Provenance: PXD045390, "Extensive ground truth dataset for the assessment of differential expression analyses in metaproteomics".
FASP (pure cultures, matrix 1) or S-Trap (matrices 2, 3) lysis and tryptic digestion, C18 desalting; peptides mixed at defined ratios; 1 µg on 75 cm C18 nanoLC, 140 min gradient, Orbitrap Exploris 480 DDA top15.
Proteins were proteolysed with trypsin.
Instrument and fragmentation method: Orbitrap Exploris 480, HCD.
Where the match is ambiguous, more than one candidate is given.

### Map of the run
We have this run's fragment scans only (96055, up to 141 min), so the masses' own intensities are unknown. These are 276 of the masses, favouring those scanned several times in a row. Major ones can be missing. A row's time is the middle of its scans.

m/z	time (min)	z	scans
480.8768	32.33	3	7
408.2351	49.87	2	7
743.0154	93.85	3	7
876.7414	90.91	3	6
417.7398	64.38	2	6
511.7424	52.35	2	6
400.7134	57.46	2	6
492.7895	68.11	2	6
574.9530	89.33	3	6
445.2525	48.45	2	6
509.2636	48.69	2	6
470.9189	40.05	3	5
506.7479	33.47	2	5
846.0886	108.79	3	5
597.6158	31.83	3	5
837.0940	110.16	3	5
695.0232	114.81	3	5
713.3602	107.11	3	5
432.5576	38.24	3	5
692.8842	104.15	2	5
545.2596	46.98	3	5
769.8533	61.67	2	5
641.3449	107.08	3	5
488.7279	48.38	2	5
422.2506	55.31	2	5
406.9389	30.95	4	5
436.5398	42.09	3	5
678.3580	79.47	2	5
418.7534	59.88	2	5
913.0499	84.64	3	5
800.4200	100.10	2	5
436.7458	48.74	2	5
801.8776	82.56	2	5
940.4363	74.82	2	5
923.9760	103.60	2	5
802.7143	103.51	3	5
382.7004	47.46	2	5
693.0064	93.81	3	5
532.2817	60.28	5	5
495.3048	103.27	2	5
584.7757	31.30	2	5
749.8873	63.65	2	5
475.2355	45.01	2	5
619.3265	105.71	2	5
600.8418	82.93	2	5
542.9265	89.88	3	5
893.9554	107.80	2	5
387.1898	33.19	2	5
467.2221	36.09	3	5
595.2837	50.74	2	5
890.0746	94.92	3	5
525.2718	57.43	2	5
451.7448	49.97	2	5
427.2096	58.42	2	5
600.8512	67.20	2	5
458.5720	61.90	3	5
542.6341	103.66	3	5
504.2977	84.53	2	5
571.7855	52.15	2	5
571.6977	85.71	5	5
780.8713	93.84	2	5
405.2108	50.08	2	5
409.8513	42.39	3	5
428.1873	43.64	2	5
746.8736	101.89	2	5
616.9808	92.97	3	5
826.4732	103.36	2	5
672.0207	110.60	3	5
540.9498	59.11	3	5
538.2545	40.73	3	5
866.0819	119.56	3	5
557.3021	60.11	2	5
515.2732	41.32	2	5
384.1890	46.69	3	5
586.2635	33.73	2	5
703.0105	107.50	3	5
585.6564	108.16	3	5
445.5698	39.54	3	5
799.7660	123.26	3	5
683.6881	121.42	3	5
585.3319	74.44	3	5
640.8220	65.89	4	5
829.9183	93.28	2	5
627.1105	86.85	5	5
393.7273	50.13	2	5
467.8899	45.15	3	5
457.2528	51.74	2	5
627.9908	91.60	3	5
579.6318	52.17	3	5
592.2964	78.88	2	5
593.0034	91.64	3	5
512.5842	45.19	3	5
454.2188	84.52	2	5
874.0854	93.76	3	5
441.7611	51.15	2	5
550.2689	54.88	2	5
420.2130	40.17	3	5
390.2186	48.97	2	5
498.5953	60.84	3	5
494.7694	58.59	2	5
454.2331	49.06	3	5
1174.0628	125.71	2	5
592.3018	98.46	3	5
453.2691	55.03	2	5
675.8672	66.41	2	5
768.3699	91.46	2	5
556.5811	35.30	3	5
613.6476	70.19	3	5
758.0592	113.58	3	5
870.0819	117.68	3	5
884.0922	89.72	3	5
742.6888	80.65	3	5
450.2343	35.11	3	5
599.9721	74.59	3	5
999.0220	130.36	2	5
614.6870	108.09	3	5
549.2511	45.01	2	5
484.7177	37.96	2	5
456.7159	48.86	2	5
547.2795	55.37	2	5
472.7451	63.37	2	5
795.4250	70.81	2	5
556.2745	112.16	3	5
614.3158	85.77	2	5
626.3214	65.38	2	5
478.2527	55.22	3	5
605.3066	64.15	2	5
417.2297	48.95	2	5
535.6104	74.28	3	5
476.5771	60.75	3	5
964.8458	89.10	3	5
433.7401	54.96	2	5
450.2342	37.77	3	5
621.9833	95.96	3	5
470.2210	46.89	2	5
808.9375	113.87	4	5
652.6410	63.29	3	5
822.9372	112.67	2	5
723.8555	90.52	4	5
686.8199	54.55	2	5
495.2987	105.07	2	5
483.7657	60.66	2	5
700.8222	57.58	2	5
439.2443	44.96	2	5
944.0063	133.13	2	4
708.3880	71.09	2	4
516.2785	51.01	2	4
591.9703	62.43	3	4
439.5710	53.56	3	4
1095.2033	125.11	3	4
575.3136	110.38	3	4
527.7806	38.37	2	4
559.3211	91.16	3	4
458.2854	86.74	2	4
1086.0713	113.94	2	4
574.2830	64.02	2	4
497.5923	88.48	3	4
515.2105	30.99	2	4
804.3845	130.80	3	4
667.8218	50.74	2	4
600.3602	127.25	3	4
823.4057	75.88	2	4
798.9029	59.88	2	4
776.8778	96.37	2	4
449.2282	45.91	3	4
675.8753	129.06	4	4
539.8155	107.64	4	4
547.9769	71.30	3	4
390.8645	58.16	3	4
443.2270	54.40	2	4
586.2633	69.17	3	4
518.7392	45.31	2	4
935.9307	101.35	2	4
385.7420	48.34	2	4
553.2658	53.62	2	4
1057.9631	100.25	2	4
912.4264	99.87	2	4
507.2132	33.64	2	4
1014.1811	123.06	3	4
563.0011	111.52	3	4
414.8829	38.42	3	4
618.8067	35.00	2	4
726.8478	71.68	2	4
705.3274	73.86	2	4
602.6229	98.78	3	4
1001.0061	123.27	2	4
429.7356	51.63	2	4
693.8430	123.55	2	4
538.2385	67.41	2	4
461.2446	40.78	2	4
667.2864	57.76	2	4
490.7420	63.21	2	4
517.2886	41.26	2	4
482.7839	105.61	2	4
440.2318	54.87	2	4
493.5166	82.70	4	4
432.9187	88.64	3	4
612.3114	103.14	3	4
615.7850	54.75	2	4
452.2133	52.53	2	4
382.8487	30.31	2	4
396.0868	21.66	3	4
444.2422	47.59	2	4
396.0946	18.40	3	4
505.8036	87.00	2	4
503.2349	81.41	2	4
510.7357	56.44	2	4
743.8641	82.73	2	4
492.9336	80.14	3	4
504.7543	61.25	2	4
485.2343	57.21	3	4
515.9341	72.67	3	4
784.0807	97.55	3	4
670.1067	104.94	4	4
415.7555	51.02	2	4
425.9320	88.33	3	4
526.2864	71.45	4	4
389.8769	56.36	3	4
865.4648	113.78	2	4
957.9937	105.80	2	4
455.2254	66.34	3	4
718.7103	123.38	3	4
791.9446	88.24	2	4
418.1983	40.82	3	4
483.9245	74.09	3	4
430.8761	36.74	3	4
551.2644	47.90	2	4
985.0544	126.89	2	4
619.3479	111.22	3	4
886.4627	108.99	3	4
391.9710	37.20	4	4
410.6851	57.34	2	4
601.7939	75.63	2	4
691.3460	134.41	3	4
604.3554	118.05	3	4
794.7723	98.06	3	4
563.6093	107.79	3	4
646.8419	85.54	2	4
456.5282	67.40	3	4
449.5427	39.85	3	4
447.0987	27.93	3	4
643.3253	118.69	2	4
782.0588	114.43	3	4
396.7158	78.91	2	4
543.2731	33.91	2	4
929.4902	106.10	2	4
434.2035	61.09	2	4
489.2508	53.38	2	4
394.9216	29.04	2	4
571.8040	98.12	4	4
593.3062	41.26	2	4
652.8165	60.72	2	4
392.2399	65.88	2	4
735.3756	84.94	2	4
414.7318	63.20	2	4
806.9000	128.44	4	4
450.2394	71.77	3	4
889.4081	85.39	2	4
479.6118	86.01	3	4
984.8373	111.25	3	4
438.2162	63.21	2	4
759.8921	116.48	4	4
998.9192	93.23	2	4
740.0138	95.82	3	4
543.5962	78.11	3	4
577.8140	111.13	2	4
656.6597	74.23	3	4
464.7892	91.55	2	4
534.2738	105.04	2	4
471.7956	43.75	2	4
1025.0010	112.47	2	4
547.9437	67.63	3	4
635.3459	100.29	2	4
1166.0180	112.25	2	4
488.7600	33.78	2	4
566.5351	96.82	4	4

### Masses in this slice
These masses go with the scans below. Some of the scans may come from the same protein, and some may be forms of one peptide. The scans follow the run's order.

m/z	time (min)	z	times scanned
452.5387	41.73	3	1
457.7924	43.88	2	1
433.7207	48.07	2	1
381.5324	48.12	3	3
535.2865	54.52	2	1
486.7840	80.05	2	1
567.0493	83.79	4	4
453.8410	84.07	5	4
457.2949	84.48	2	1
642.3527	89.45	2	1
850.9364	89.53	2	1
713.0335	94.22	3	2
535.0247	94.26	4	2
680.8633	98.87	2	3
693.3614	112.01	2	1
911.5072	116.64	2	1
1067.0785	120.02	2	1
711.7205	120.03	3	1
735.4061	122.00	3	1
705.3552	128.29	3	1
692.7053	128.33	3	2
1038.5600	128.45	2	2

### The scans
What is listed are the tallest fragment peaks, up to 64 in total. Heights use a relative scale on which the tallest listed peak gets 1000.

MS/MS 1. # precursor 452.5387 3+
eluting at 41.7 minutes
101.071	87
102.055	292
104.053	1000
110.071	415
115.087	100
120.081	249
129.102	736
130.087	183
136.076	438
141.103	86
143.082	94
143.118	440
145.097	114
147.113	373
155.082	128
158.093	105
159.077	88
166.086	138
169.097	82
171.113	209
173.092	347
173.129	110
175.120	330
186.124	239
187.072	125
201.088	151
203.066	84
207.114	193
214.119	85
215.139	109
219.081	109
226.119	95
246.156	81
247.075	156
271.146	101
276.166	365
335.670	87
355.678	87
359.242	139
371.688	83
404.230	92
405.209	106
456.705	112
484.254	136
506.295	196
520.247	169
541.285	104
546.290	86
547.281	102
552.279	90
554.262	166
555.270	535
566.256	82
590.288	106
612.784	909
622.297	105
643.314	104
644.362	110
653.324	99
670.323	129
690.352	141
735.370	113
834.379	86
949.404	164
Fragment matches: y1+ (175.120); y2+ (276.166); y3+ (405.209); y4+ (552.279); y5+ (653.324); y9++ (555.270); y10++ (612.784); b2+ (247.075); y1-NH3+ (158.093); a2+ (219.081); imm. E (102.055); imm. M (104.053); imm. F (120.081)
Assignment: MDANRDTFETR (firm, 99%)

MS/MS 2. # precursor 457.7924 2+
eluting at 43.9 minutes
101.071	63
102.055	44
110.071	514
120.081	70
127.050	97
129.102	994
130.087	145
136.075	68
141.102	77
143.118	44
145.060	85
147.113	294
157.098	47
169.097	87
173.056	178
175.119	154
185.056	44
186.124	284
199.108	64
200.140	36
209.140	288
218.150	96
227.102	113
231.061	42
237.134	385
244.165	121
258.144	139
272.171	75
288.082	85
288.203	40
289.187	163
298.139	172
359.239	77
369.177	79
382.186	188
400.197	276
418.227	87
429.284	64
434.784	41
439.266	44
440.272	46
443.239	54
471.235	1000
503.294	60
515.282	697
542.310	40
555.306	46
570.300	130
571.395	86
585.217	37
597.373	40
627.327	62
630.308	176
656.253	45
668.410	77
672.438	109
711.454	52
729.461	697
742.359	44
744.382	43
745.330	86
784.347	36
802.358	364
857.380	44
Fragment matches: y1+ (175.119); y2+ (288.203); y3+ (359.239); y5+ (571.395); y6+ (672.438); y7+ (729.461); y8++ (429.284); b2+ (186.124); y7-H2O+ (711.454); b2-NH3+ (169.097); b5-H2O+ (439.266)
Assignment: GKGTLVALR (firm, 99%)
Likely interfering peptide: HVYAVGDDPEAAK (3+), giving y1+ (147.113); y2+ (218.150); b2+ (237.134); y3+ (289.187); b3+ (400.197); y4+ (418.227); b4+ (471.235); y5+ (515.282); b5+ (570.300); b6+ (627.327); y6+ (630.308); y8+ (802.358); b8+ (857.380)

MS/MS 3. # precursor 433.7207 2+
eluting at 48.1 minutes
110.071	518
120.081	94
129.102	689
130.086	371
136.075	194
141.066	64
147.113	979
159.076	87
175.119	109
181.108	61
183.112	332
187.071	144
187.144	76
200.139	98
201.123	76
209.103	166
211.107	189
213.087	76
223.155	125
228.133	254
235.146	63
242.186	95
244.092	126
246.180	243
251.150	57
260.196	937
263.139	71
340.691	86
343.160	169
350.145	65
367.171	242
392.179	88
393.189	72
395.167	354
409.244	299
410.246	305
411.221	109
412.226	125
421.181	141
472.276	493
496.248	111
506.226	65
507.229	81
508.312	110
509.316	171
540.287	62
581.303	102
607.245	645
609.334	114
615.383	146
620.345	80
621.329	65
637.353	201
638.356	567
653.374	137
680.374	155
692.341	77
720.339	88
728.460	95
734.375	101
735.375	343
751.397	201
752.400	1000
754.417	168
Fragment matches: y1+ (147.113); y2+ (260.196); y4+ (472.276); y5+ (609.334); y6+ (680.374); y6++ (340.691); b2+ (187.071); b4+ (395.167); b6+ (607.245); y1-H2O+ (129.102); y1-NH3+ (130.086); y2-H2O+ (242.186); a2+ (159.076); a4+ (367.171); internal HPD (350.145); internal DAHP (421.181); imm. H (110.071)
Assignment: ADAHPDIK (firm, 98%)

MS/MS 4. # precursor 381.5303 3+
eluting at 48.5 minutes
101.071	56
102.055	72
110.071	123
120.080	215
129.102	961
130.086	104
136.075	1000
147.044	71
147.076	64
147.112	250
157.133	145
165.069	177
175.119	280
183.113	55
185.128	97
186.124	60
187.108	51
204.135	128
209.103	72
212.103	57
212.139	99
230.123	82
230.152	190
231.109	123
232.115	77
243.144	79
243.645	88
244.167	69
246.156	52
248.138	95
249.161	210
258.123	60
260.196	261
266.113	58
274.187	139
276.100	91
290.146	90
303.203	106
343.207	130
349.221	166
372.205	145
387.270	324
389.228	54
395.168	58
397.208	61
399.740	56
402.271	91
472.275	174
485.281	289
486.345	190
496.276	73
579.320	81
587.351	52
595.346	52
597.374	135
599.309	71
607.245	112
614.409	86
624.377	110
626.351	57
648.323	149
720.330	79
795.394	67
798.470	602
Against scan 3, this peptide measures about 276.14 Da heavier. Recurring here: scan 3's y1+, y2+ and y4+.
Fragment matches: y1+ (147.112); y2+ (260.196); y4+ (472.275); y7+ (795.394); y1-H2O+ (129.102); y1-NH3+ (130.086); a2+ (249.161); internal ADAH (395.168); imm. H (110.071); imm. Y (136.075)
Assignment: YLADAHPDIK (good, 90%)
Likely interfering peptide: ITKPGEIVVGK (3+), giving y2+ (204.135); y3+ (303.203); y4+ (402.271); b6+ (626.351); y8+ (798.470)

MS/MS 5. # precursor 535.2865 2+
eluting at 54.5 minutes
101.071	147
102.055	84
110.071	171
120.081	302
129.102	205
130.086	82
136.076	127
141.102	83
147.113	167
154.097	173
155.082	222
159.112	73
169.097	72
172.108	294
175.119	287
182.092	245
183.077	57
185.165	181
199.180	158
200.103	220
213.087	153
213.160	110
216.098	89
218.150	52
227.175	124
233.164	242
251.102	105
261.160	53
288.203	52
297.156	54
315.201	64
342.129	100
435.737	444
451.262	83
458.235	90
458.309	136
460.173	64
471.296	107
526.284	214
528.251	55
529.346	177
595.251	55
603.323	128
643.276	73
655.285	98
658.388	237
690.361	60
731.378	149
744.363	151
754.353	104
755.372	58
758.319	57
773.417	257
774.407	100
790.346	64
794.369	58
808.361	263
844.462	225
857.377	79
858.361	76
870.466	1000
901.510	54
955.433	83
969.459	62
Fragment matches: y1+ (175.119); y2+ (288.203); y4+ (458.309); y5+ (529.346); y6+ (658.388); y7+ (773.417); y8+ (870.466); y8++ (435.737); b2+ (200.103); b3+ (297.156); b2-H2O+ (182.092); b2-NH3+ (183.077); a1+ (101.071); a2+ (172.108); precursor-H2O++ (526.284); internal AP-CO (141.102); internal AP (169.097); internal II-CO (199.180); internal PD (213.087); internal II (227.175); internal PDE (342.129); imm. E (102.055)
Assignment: QAPDEAGIIR (firm, 99%)

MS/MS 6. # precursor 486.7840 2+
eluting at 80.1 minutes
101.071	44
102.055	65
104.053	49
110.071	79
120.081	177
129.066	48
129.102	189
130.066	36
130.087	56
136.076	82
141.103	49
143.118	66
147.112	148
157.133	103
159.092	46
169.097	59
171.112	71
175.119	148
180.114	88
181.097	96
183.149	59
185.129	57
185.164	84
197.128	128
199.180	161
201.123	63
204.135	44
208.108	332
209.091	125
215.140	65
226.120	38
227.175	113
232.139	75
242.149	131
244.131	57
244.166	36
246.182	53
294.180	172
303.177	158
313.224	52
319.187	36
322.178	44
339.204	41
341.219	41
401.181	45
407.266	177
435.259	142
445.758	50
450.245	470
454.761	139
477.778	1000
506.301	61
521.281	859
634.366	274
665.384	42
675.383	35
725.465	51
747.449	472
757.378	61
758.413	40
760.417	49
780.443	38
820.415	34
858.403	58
Fragment matches: y1+ (175.119); y2+ (232.139); y3+ (303.177); y4+ (450.245); y5+ (521.281); y6+ (634.366); y7+ (747.449); b2+ (226.120); b3+ (339.204); b2-H2O+ (208.108); b2-NH3+ (209.091); b3-NH3+ (322.178); b4-NH3+ (435.259); b5-NH3+ (506.301); b8-H2O+ (780.443); a1+ (101.071); precursor-H2O++ (477.778); internal AG (129.066); internal LA-CO (157.133); internal LA (185.129); internal LL-CO (199.180); internal LL (227.175); imm. F (120.081)
Assignment: QPLLAFAGR (firm, 99%)

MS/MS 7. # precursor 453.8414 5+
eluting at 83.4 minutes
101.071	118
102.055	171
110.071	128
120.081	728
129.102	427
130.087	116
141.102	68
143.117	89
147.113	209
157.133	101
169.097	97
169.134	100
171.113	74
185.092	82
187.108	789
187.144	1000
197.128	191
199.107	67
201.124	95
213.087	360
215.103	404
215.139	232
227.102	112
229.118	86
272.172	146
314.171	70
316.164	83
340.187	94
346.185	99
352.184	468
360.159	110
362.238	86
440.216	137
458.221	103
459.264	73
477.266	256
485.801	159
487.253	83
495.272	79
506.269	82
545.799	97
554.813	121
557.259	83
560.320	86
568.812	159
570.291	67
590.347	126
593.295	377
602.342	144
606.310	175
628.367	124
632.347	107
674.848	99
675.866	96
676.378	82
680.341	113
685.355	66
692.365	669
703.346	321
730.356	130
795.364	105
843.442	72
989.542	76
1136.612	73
Fragment matches: y1+ (147.113); y3+ (362.238); y4+ (477.266); y5+ (606.310); y6++ (352.184); y8++ (458.221); b2+ (215.139); b10++ (545.799); b11++ (602.342); b12++ (675.866); y1-H2O+ (129.102); y1-NH3+ (130.087); y6-H2O+ (685.355); b2-H2O+ (197.128); a2+ (187.144); internal PEL (340.187); internal PELF (487.253); internal PEDSK (557.259); imm. E (102.055); imm. H (110.071); imm. F (120.081)
Assignment: TIGDVLKHPELFPDPEDSKK (good, 90%)

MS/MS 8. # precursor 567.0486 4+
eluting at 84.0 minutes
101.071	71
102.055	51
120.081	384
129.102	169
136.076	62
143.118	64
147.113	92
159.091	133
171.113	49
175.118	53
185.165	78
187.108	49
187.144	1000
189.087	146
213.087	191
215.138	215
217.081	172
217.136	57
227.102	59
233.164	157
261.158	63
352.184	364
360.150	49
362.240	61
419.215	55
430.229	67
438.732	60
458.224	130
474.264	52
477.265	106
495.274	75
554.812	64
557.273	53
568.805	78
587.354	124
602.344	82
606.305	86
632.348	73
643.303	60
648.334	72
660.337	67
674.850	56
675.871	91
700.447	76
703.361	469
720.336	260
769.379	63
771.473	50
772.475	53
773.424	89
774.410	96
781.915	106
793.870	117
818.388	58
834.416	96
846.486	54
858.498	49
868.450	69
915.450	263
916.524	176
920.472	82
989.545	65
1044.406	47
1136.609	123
Same neutral mass as scan 7, in a different charge state. Recurring here: scan 7's b11++, b12++, y1+, y3+, y4+, y5+, y6++ and y8++.
Fragment matches: y1+ (147.113); y3+ (362.240); y4+ (477.265); y5+ (606.305); y6+ (703.361); y6++ (352.184); y7+ (818.388); y8+ (915.450); y8++ (458.224); b2+ (215.138); b11++ (602.344); b12++ (675.871); b14++ (781.915); y1-H2O+ (129.102); b8-H2O+ (846.486); a2+ (187.144); internal IG-CO (143.118); internal IG (171.113); internal PD (213.087); internal PE (227.102); internal LF-CO (233.164); internal LF (261.158); imm. E (102.055); imm. F (120.081)
Assignment: TIGDVLKHPELFPDPEDSKK (good, 90%)
Likely interfering peptide: SEGSAILDAIR (2+), giving y1+ (175.118); b2+ (217.081); y4+ (474.264); y5+ (587.354); y7+ (771.473); y8+ (858.498)

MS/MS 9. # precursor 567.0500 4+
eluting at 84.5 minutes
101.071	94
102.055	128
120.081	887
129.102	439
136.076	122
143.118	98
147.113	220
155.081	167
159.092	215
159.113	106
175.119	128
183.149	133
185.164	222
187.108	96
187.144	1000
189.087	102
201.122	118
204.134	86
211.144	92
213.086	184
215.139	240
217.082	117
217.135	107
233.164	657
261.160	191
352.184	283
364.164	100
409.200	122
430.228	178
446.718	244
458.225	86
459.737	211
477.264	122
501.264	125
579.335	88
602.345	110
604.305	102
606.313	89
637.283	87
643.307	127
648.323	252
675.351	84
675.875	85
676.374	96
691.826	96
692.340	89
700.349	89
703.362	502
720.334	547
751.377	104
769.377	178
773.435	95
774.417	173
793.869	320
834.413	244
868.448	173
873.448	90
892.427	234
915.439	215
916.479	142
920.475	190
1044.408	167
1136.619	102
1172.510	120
The same neutral mass as scan 7, at another charge. Recurring here: scan 7's b2+, b11++, b12++, y1+, y4+, y5+, y6++ and y8++.
Fragment matches: y1+ (147.113); y4+ (477.264); y5+ (606.313); y6+ (703.362); y6++ (352.184); y8+ (915.439); y8++ (458.225); b2+ (215.139); b11++ (602.345); b12++ (675.875); y1-H2O+ (129.102); y12-H2O++ (692.340); a2+ (187.144); imm. E (102.055); imm. F (120.081); b12++ isotope (676.374)
Assignment: TIGDVLKHPELFPDPEDSKK (good, 90%)
Likely interfering peptide: IFGPIKDYEC[+57.0215]LC[+57.0215]GK (3+), giving y2+ (204.134); b2+ (261.160); y3+ (364.164); y5+ (637.283); y8+ (1044.408); y9+ (1172.510)

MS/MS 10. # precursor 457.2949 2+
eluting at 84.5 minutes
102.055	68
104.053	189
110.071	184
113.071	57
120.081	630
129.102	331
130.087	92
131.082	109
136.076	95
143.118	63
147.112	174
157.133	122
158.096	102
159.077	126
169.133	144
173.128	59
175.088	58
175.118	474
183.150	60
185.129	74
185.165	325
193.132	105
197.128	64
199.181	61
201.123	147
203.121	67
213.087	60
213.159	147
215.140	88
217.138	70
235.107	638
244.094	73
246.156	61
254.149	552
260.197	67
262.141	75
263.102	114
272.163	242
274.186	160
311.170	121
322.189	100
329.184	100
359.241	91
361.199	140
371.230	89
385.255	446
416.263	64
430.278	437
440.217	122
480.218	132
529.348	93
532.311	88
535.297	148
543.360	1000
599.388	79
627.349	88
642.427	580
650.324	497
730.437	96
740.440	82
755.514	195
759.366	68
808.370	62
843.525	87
Fragment matches: y1+ (175.118); y2+ (246.156); y3+ (359.241); y4+ (430.278); y5+ (543.360); y6+ (642.427); y7+ (755.514); b2+ (159.077); b3+ (272.163); b4+ (371.230); b3-H2O+ (254.149); a2+ (131.082)
Assignment: ASLVLALAR (firm, 99%)

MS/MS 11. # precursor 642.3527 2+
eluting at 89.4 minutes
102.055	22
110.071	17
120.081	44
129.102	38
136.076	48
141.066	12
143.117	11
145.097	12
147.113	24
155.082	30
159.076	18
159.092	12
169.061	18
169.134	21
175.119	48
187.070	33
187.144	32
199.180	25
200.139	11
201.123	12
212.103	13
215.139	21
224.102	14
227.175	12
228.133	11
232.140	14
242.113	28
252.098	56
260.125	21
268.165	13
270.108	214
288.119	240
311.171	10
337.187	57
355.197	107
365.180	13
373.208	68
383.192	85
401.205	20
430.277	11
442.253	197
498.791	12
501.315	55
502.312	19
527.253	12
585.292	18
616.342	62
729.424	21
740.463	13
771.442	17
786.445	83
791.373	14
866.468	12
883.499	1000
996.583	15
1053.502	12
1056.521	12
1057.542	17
Fragment matches: y1+ (175.119); y4+ (430.277); y5+ (501.315); y6+ (616.342); y7+ (729.424); y8+ (786.445); y9+ (883.499); y9++ (442.253); y10+ (996.583); y10++ (498.791); b2+ (187.070); b3+ (288.119); b4+ (401.205); y9-NH3+ (866.468); b2-H2O+ (169.061); b3-H2O+ (270.108); b4-H2O+ (383.192); a1+ (102.055); a2+ (159.076); a3+ (260.125); a4+ (373.208); internal PG (155.082); internal TI-CO (187.144); internal TI (215.139); internal IPG (268.165)
Assignment: EGTIPGIDAAALR (firm, 99%)

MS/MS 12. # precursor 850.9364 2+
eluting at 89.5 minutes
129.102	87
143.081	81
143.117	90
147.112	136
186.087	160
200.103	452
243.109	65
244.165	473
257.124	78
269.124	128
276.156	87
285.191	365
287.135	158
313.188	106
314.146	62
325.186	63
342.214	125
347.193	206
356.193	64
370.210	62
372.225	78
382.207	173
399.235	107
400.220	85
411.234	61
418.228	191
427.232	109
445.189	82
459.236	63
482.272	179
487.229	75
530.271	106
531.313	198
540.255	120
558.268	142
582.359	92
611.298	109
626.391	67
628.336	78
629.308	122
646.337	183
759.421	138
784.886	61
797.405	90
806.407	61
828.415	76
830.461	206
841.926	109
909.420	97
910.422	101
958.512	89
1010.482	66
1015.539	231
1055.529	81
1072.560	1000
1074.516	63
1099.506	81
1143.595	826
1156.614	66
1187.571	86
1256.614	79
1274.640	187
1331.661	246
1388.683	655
Fragment matches: y1+ (147.112); y2+ (276.156); y3+ (347.193); y4+ (418.228); y5+ (531.313); y6+ (646.337); y7+ (759.421); y8+ (830.461); y9+ (958.512); y10+ (1015.539); y11+ (1072.560); y12+ (1143.595); y13+ (1274.640); y14+ (1331.661); y15+ (1388.683); b2+ (143.081); b3+ (200.103); b4+ (313.188); b5+ (370.210); b6+ (427.232); b7+ (558.268); b8+ (629.308); b13+ (1055.529); y1-H2O+ (129.102); y4-H2O+ (400.220); y6-H2O+ (628.336); y13-H2O+ (1256.614); y18-H2O++ (806.407); b7-H2O+ (540.255); b8-H2O+ (611.298); a4+ (285.191); a5+ (342.214); a6+ (399.235); a7+ (530.271); precursor-H2O++ (841.926); internal GQ (186.087); internal GGQ (243.109); internal GQA (257.124); internal AGGQ (314.146)
Assignment: AAGLGGMAGGQALDLAAEK (firm, 99%)

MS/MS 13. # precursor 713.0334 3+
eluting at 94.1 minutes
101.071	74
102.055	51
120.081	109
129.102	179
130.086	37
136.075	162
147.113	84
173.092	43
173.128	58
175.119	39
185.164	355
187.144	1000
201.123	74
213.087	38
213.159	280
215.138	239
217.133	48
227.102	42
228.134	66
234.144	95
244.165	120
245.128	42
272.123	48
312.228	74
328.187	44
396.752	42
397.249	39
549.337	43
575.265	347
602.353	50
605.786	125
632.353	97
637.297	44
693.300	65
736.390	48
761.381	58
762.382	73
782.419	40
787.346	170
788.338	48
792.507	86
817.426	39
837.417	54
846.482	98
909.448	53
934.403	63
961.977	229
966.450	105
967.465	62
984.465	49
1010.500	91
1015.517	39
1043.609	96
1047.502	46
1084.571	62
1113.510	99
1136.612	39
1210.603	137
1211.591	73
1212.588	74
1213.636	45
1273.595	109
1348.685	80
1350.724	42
Against scan 8, this peptide measures about 128.09 Da lighter. Recurring here: scan 8's b2+ and y1+. Shifted by that mass: that scan's y6+ to 575.265 (y5+ here), y8+ to 787.346 (y7+ here).
Fragment matches: y1+ (147.113); y2+ (234.144); y5+ (575.265); y7+ (787.346); y8+ (934.403); y9+ (1047.502); y11+ (1273.595); y11++ (637.297); y17++ (961.977); b2+ (215.138); b12+ (1350.724); y1-H2O+ (129.102); y1-NH3+ (130.086); b8-H2O+ (846.482); a2+ (187.144); a3+ (244.165); internal VL-CO (185.164); internal PD (213.087); internal VL (213.159); internal FP-CO (217.133); internal PE (227.102); internal FP (245.128); internal GDV (272.123); internal DVL (328.187); imm. E (102.055); imm. F (120.081)
Assignment: TIGDVLKHPELFPDPEDSK (good, 90%)

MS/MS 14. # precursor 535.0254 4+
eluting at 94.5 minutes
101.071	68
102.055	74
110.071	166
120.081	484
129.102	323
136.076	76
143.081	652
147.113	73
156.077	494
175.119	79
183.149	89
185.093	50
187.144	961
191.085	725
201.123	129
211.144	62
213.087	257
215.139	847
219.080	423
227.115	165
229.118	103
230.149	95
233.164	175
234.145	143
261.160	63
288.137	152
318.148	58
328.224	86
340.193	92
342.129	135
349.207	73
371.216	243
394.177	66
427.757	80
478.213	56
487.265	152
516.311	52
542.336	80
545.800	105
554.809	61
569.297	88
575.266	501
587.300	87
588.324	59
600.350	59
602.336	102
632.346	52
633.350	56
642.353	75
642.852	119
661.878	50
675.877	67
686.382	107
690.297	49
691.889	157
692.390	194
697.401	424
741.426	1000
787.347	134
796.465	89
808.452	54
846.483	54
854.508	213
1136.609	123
Same neutral mass as scan 13, at another charge and at about the same time. The peaks in common include that scan's b2+, y1+, y2+, y5+ and y7+.
Fragment matches: y1+ (147.113); y2+ (234.145); y4+ (478.213); y5+ (575.266); y5++ (288.137); y6+ (690.297); y7+ (787.347); y7++ (394.177); b2+ (215.139); b10++ (545.800); b11++ (602.336); b12++ (675.877); y1-H2O+ (129.102); b8-H2O+ (846.483); a2+ (187.144); internal DPE (342.129); imm. E (102.055); imm. H (110.071); imm. F (120.081)
Assignment: TIGDVLKHPELFPDPEDSK (firm, 99%)
Likely interfering peptide: SMVEETKVPLFLAH (3+), giving y1+ (156.077); b2+ (219.080); y2+ (227.115); b3+ (318.148); y4+ (487.265); y5+ (600.350); y6+ (697.401)

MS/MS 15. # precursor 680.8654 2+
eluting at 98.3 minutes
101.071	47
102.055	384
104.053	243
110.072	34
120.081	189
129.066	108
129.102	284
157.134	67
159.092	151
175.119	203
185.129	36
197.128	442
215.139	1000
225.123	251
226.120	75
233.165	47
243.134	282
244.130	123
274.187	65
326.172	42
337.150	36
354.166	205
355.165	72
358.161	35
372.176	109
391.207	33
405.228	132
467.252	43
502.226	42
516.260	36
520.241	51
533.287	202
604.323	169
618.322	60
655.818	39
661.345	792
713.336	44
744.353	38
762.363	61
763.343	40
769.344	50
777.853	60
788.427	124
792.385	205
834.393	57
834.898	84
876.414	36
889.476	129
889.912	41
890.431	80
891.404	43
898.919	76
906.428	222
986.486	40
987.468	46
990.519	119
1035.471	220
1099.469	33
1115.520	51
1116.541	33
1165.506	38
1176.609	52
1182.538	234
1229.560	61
Fragment matches: y1+ (175.119); y6+ (618.322); y8+ (788.427); y9+ (889.476); y10+ (990.519); y11+ (1176.609); b2+ (185.129); a2+ (157.134); imm. W (159.092)
Assignment: AIWTTGLADVTGR (good, 90%)
Likely interfering peptide: EIELEDKFENMGAQMVR (3+), giving b2+ (243.134); y2+ (274.187); b3+ (372.176); y3+ (405.228); y4+ (533.287); y5+ (604.323); y6+ (661.345); y7+ (792.385); y8+ (906.428); y9+ (1035.471); y10+ (1182.538)

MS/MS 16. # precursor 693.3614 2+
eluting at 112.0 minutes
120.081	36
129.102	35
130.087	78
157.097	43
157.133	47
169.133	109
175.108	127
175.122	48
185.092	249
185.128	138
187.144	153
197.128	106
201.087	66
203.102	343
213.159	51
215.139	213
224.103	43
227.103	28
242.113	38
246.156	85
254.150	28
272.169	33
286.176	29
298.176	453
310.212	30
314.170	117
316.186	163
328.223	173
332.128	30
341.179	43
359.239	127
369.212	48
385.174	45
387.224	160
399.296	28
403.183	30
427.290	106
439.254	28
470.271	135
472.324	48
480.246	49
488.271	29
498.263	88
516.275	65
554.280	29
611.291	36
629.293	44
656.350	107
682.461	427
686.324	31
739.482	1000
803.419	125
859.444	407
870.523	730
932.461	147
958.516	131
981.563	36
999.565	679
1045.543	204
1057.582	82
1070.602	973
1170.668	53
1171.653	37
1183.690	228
Fragment matches: y2+ (272.169); y4+ (470.271); y5+ (656.350); y6+ (803.419); y7+ (932.461); y8+ (1045.543); b3+ (242.113); b4+ (341.179); b3-H2O+ (224.103); imm. F (120.081)
Assignment: GSPVLEFWPTPR (good, 90%)
Likely interfering peptide: TTIAEMGPLLLAR (2+), giving b2+ (203.102); y2+ (246.156); b3+ (316.186); y3+ (359.239); b4+ (387.224); y4+ (472.324); y6+ (682.461); y7+ (739.482); y8+ (870.523); y9+ (999.565); y10+ (1070.602); y11+ (1183.690)

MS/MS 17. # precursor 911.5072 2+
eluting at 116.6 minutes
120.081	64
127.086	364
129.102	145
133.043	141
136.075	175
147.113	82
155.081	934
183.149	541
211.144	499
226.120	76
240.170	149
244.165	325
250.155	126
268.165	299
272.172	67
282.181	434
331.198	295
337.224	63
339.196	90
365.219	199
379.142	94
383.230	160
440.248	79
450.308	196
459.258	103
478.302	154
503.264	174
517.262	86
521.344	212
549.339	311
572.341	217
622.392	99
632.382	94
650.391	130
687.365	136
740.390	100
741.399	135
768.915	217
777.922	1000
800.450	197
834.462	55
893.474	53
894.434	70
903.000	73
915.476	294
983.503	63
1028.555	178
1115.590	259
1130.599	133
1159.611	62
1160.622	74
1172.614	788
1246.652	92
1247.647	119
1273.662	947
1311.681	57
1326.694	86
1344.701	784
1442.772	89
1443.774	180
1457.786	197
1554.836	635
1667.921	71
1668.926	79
Fragment matches: y1+ (147.113); y2+ (244.165); y3+ (331.198); y4+ (459.258); y5+ (572.341); y6+ (687.365); y7+ (800.450); y8+ (915.476); y9+ (1028.555); y10+ (1115.590); y11+ (1172.614); y12+ (1273.662); y13+ (1344.701); y14+ (1457.786); y15+ (1554.836); y15++ (777.922); y16+ (1667.921); y16++ (834.462); b2+ (155.081); b3+ (268.165); b4+ (365.219); b5+ (478.302); b6+ (549.339); b7+ (650.391); y1-H2O+ (129.102); y13-H2O+ (1326.694); y15-H2O++ (768.915); b3-H2O+ (250.155); b7-H2O+ (632.382); a2+ (127.086); a3+ (240.170); a4+ (337.224); a5+ (450.308); a6+ (521.344); a7+ (622.392); internal PL-CO (183.149); internal PL (211.144); internal PLA (282.181); internal PLAT (383.230); internal PLATG (440.248); y16+ isotope (1668.926)
Assignment: GPLPLATGSLDLDLQSPK (good, 90%)

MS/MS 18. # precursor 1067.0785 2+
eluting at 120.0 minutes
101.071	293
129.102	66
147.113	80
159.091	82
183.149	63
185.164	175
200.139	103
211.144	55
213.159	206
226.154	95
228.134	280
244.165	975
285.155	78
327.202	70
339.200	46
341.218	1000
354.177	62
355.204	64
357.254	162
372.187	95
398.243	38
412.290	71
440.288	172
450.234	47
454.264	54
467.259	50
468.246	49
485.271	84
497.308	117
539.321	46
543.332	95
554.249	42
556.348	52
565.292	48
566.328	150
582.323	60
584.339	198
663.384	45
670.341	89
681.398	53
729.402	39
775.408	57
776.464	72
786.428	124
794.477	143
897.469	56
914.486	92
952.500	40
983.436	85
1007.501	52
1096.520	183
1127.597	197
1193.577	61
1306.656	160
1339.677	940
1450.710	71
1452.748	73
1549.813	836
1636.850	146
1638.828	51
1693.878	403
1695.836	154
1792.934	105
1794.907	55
Fragment matches: y1+ (147.113); y2+ (244.165); y4+ (543.332); y5+ (729.402); y6+ (786.428); y7+ (914.486); y10+ (1127.597); y12+ (1339.677); y12++ (670.341); y13+ (1452.748); y14+ (1549.813); y14++ (775.408); y15+ (1636.850); y16+ (1693.878); y17+ (1792.934); b2+ (213.159); b3+ (341.218); b4+ (440.288); b5+ (497.308); b6+ (584.339); b7+ (681.398); b8+ (794.477); y1-H2O+ (129.102); y2-H2O+ (226.154); y7-NH3+ (897.469); b6-H2O+ (566.328); b7-H2O+ (663.384); b8-H2O+ (776.464); a2+ (185.164); a4+ (412.290); a6+ (556.348); internal PL-CO (183.149); internal VQ-CO (200.139); internal PL (211.144); internal VQ (228.134); internal QVG (285.155); internal VQV (327.202); internal QVGS (372.187); imm. Q (101.071); imm. W (159.091)
Assignment: IVQVGSPLPDGGVQGWWIPK (firm, 99%)

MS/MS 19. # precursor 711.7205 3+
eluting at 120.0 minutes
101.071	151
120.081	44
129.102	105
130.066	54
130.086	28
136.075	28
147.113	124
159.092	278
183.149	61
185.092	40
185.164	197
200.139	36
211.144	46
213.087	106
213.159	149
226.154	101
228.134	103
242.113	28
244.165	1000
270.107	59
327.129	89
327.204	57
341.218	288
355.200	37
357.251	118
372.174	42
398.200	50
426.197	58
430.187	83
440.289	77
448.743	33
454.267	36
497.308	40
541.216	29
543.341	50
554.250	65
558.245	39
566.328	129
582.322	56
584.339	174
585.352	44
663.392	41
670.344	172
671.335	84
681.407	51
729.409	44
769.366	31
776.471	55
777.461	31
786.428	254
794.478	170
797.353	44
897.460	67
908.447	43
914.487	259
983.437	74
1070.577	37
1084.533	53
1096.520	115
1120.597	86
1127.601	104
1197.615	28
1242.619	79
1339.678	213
Same neutral mass as scan 18, at another charge and at about the same time. Shared peaks include that scan's y1+, y2+, y5+, y6+, y7+, y10+, y12+ and y12++.
Fragment matches: y1+ (147.113); y2+ (244.165); y3+ (357.251); y5+ (729.409); y6+ (786.428); y7+ (914.487); y9+ (1070.577); y10+ (1127.601); y11+ (1242.619); y12+ (1339.678); y12++ (670.344); b2+ (213.159); b3+ (341.218); b4+ (440.289); b5+ (497.308); b6+ (584.339); b8+ (794.478); b12+ (1120.597); y1-H2O+ (129.102); y1-NH3+ (130.086); y2-H2O+ (226.154); y7-NH3+ (897.460); b6-H2O+ (566.328); b8-H2O+ (776.471); a2+ (185.164); internal PL-CO (183.149); internal SP (185.092); internal VQ-CO (200.139); internal PL (211.144); internal PD (213.087); internal VQ (228.134); internal GSP (242.113); internal PDG (270.107); internal PDGG (327.129); internal VQV (327.204); internal GSPL (355.200); internal PDGGV (426.197); internal GWW (430.187); internal QGWW (558.245); imm. Q (101.071); imm. W (159.092)
Assignment: IVQVGSPLPDGGVQGWWIPK (firm, 99%)

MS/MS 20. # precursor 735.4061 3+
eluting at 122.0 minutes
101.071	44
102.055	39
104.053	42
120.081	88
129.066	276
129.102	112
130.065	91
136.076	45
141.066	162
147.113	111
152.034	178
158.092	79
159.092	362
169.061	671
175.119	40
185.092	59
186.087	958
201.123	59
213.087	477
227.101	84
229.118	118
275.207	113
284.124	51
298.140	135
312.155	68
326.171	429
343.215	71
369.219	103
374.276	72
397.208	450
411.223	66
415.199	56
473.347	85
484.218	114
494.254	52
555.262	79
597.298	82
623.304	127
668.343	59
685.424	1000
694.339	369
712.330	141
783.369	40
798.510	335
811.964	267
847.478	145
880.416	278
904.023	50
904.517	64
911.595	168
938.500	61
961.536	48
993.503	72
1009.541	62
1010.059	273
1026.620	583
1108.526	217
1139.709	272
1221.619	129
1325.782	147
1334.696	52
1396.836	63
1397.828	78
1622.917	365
Fragment matches: y1+ (147.113); y2+ (275.207); y3+ (374.276); y4+ (473.347); y6+ (685.424); y6++ (343.215); y7+ (798.510); y8+ (911.595); y9+ (1026.620); y10+ (1139.709); y11+ (1325.782); y12+ (1396.836); y14+ (1622.917); y14++ (811.964); y15++ (847.478); y16++ (904.023); y17++ (961.536); y18++ (1010.059); b2+ (186.087); y1-H2O+ (129.102); b2-NH3+ (169.061); a2+ (158.092); internal PD-CO (185.092); internal DI-CO (201.123); internal PD (213.087); internal PE (227.101); internal DI (229.118); internal APE (298.140); internal PDV (312.155); internal PDI (326.171); internal PDIA (397.208); internal IAPE (411.223); internal WID (415.199); internal PEAW (484.218); internal PDIAPE (623.304); internal PEAWID (712.330); imm. Q (101.071); imm. E (102.055); imm. W (159.092); y16++ isotope (904.517); y12+ isotope (1397.828)
Assignment: GQPDIAPEAWIDLLPDVVKK (firm, 99%)

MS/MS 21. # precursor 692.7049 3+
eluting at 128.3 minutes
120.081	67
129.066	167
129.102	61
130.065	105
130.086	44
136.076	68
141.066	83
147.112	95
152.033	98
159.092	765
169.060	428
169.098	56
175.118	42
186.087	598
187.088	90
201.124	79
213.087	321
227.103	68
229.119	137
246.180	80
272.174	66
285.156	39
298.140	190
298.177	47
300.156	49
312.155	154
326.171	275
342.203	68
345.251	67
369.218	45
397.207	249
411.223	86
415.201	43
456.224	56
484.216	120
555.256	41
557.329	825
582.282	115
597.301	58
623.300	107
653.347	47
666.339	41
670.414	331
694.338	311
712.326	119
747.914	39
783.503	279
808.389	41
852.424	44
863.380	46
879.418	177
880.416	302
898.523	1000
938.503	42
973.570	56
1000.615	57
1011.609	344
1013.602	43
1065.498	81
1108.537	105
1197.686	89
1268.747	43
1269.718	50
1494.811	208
Compared with scan 20, this peptide measures about 128.10 Da lighter. The peaks in common include scan 20's b2+ and y1+. Shifted by that mass: scan 20's y3+ to 246.180 (y2+ here), y4+ to 345.251 (y3+ here), y6+ to 557.329 (y5+ here), y7+ to 670.414 (y6+ here), y8+ to 783.503 (y7+ here).
Fragment matches: y1+ (147.112); y2+ (246.180); y3+ (345.251); y5+ (557.329); y6+ (670.414); y7+ (783.503); y8+ (898.523); y9+ (1011.609); y10+ (1197.686); y13+ (1494.811); y13++ (747.914); b2+ (186.087); b6+ (582.282); b8+ (808.389); b9+ (879.418); b10+ (1065.498); y1-H2O+ (129.102); y1-NH3+ (130.086); b2-NH3+ (169.060); internal AP (169.098); internal DI-CO (201.124); internal PD (213.087); internal PE (227.103); internal DI (229.119); internal APE (298.140); internal DIA (300.156); internal PDV (312.155); internal PDI (326.171); internal IDL (342.203); internal PDIA (397.207); internal IAPE (411.223); internal PEAW (484.216); internal PEAWI (597.301); internal PDIAPE (623.300); internal PEAWID (712.326); imm. W (159.092)
Assignment: GQPDIAPEAWIDLLPDVVK (firm, 99%)

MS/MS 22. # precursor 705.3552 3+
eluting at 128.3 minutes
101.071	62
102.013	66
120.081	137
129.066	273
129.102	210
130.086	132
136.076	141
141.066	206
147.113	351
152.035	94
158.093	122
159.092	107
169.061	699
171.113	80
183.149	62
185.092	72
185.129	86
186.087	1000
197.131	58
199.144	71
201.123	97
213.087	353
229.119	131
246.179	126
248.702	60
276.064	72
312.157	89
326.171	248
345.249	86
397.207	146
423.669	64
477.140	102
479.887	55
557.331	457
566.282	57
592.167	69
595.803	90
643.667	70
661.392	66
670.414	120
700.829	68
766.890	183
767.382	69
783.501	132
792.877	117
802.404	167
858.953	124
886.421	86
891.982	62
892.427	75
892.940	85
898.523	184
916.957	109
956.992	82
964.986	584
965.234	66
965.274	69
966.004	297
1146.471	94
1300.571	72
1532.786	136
Relative to scan 21, the neutral mass is about 37.95 Da heavier. Recurring here: scan 21's b2+, y1+, y2+, y3+, y5+, y6+, y7+ and y8+. Shifted by that mass, divided by the ion's charge: scan 21's y13+ to 1532.786, y13++ to 766.890.
Fragment matches: y1+ (147.113); y2+ (246.179); y3+ (345.249); y5+ (557.331); y6+ (670.414); y7+ (783.501); y8+ (898.523); y13+ (1532.786); y13++ (766.890); y14++ (802.404); y15++ (858.953); y17++ (964.986); b2+ (186.087); y1-H2O+ (129.102); y1-NH3+ (130.086); b2-NH3+ (169.061); a2+ (158.093); internal PD-CO (185.092); internal IA (185.129); internal VV (199.144); internal DI-CO (201.123); internal PD (213.087); internal DI (229.119); internal PDV (312.157); internal PDI (326.171); internal PDIA (397.207); imm. Q (101.071); imm. W (159.092)
Assignment: GQPDIAPEAWIDLLPDVVK with a calcium ion in place of two protons (+37.947 Da) (unlocalised) (good, 90%)

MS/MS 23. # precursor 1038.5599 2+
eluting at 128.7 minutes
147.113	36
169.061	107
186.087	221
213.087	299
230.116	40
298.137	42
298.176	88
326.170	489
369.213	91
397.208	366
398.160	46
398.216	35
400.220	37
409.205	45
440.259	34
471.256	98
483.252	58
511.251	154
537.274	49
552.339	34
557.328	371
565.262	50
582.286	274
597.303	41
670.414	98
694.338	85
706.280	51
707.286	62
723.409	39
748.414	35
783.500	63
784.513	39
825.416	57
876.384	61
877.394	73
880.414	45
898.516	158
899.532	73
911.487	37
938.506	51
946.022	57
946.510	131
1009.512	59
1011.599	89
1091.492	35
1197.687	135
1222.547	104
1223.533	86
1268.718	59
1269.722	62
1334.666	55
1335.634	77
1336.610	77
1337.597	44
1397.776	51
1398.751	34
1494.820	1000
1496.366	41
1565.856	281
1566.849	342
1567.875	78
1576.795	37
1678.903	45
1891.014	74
The same neutral mass as scan 21, in a different charge state and at about the same time. Shared peaks include scan 21's y1+, y5+, y6+, y7+, y8+, y9+, y10+ and y13+.
Fragment matches: y1+ (147.113); y5+ (557.328); y6+ (670.414); y7+ (783.500); y8+ (898.516); y9+ (1011.599); y10+ (1197.687); y11+ (1268.718); y12+ (1397.776); y13+ (1494.820); y14+ (1565.856); y17+ (1891.014); y17++ (946.022); b2+ (186.087); b4+ (398.160); b5+ (511.251); b6+ (582.286); b2-NH3+ (169.061); b6-NH3+ (565.262); a5+ (483.252); internal PD (213.087); internal APE (298.137); internal PDI (326.170); internal PDIA (397.208); internal PEAWI (597.303); y11+ isotope (1269.722); y14+ isotope (1566.849)
Assignment: GQPDIAPEAWIDLLPDVVK (firm, 99%)

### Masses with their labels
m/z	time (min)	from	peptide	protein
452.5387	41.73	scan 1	MDANRDTFETR	ispA
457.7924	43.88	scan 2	GKGTLVALR	ispA
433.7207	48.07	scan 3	ADAHPDIK	qatX3
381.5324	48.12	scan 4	YLADAHPDIK	qatX3
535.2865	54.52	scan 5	QAPDEAGIIR	ispA
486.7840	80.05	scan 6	QPLLAFAGR	Conserved hypothetical exported protein (Q1ML92)
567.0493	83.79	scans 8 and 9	TIGDVLKHPELFPDPEDSKK	qatX3
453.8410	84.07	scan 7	TIGDVLKHPELFPDPEDSKK	qatX3
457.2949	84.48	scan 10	ASLVLALAR	ispA
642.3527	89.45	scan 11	EGTIPGIDAAALR	Conserved hypothetical exported protein (Q1ML92)
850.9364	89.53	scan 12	AAGLGGMAGGQALDLAAEK	ispA
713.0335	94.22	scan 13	TIGDVLKHPELFPDPEDSK	qatX3
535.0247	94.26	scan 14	TIGDVLKHPELFPDPEDSK	qatX3
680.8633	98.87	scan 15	AIWTTGLADVTGR	Conserved hypothetical exported protein (Q1ML92)
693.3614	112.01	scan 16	GSPVLEFWPTPR	Conserved hypothetical exported protein (Q1ML92)
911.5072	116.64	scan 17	GPLPLATGSLDLDLQSPK	Conserved hypothetical exported protein (Q1ML92)
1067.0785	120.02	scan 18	IVQVGSPLPDGGVQGWWIPK	qatX3
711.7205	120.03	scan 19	IVQVGSPLPDGGVQGWWIPK	qatX3
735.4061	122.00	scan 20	GQPDIAPEAWIDLLPDVVKK	qatX3
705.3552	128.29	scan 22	GQPDIAPEAWIDLLPDVVK with a calcium ion in place of two protons (+37.947 Da) (unlocalised)	qatX3
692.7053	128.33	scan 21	GQPDIAPEAWIDLLPDVVK	qatX3
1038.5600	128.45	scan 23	GQPDIAPEAWIDLLPDVVK	qatX3

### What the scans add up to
- Scans 1, 2, 5, 10 and 12: 5 peptides of Probable farnesyl diphosphate synthase (ispA, Q1MAC7, Rhizobium johnstonii). These scans cover residues 1-11, 148-185 and 254-262 of its 304 residues.
- Scans 3, 4, 7, 8, 9, 13, 14, 18, 19, 20, 21, 22 and 23: 7 peptides of Substrate-binding component of ABC transporter (qatX3, Q1M3U9, Rhizobium johnstonii). These scans cover residues 76-95 and 102-151 of its 333 residues.
- Scans 6, 11, 15, 16 and 17: 5 peptides of Conserved hypothetical exported protein (RL0767, Q1ML92, Rhizobium johnstonii). These scans cover residues 74-85, 238-246, 473-503 and 510-522 of its 630 residues.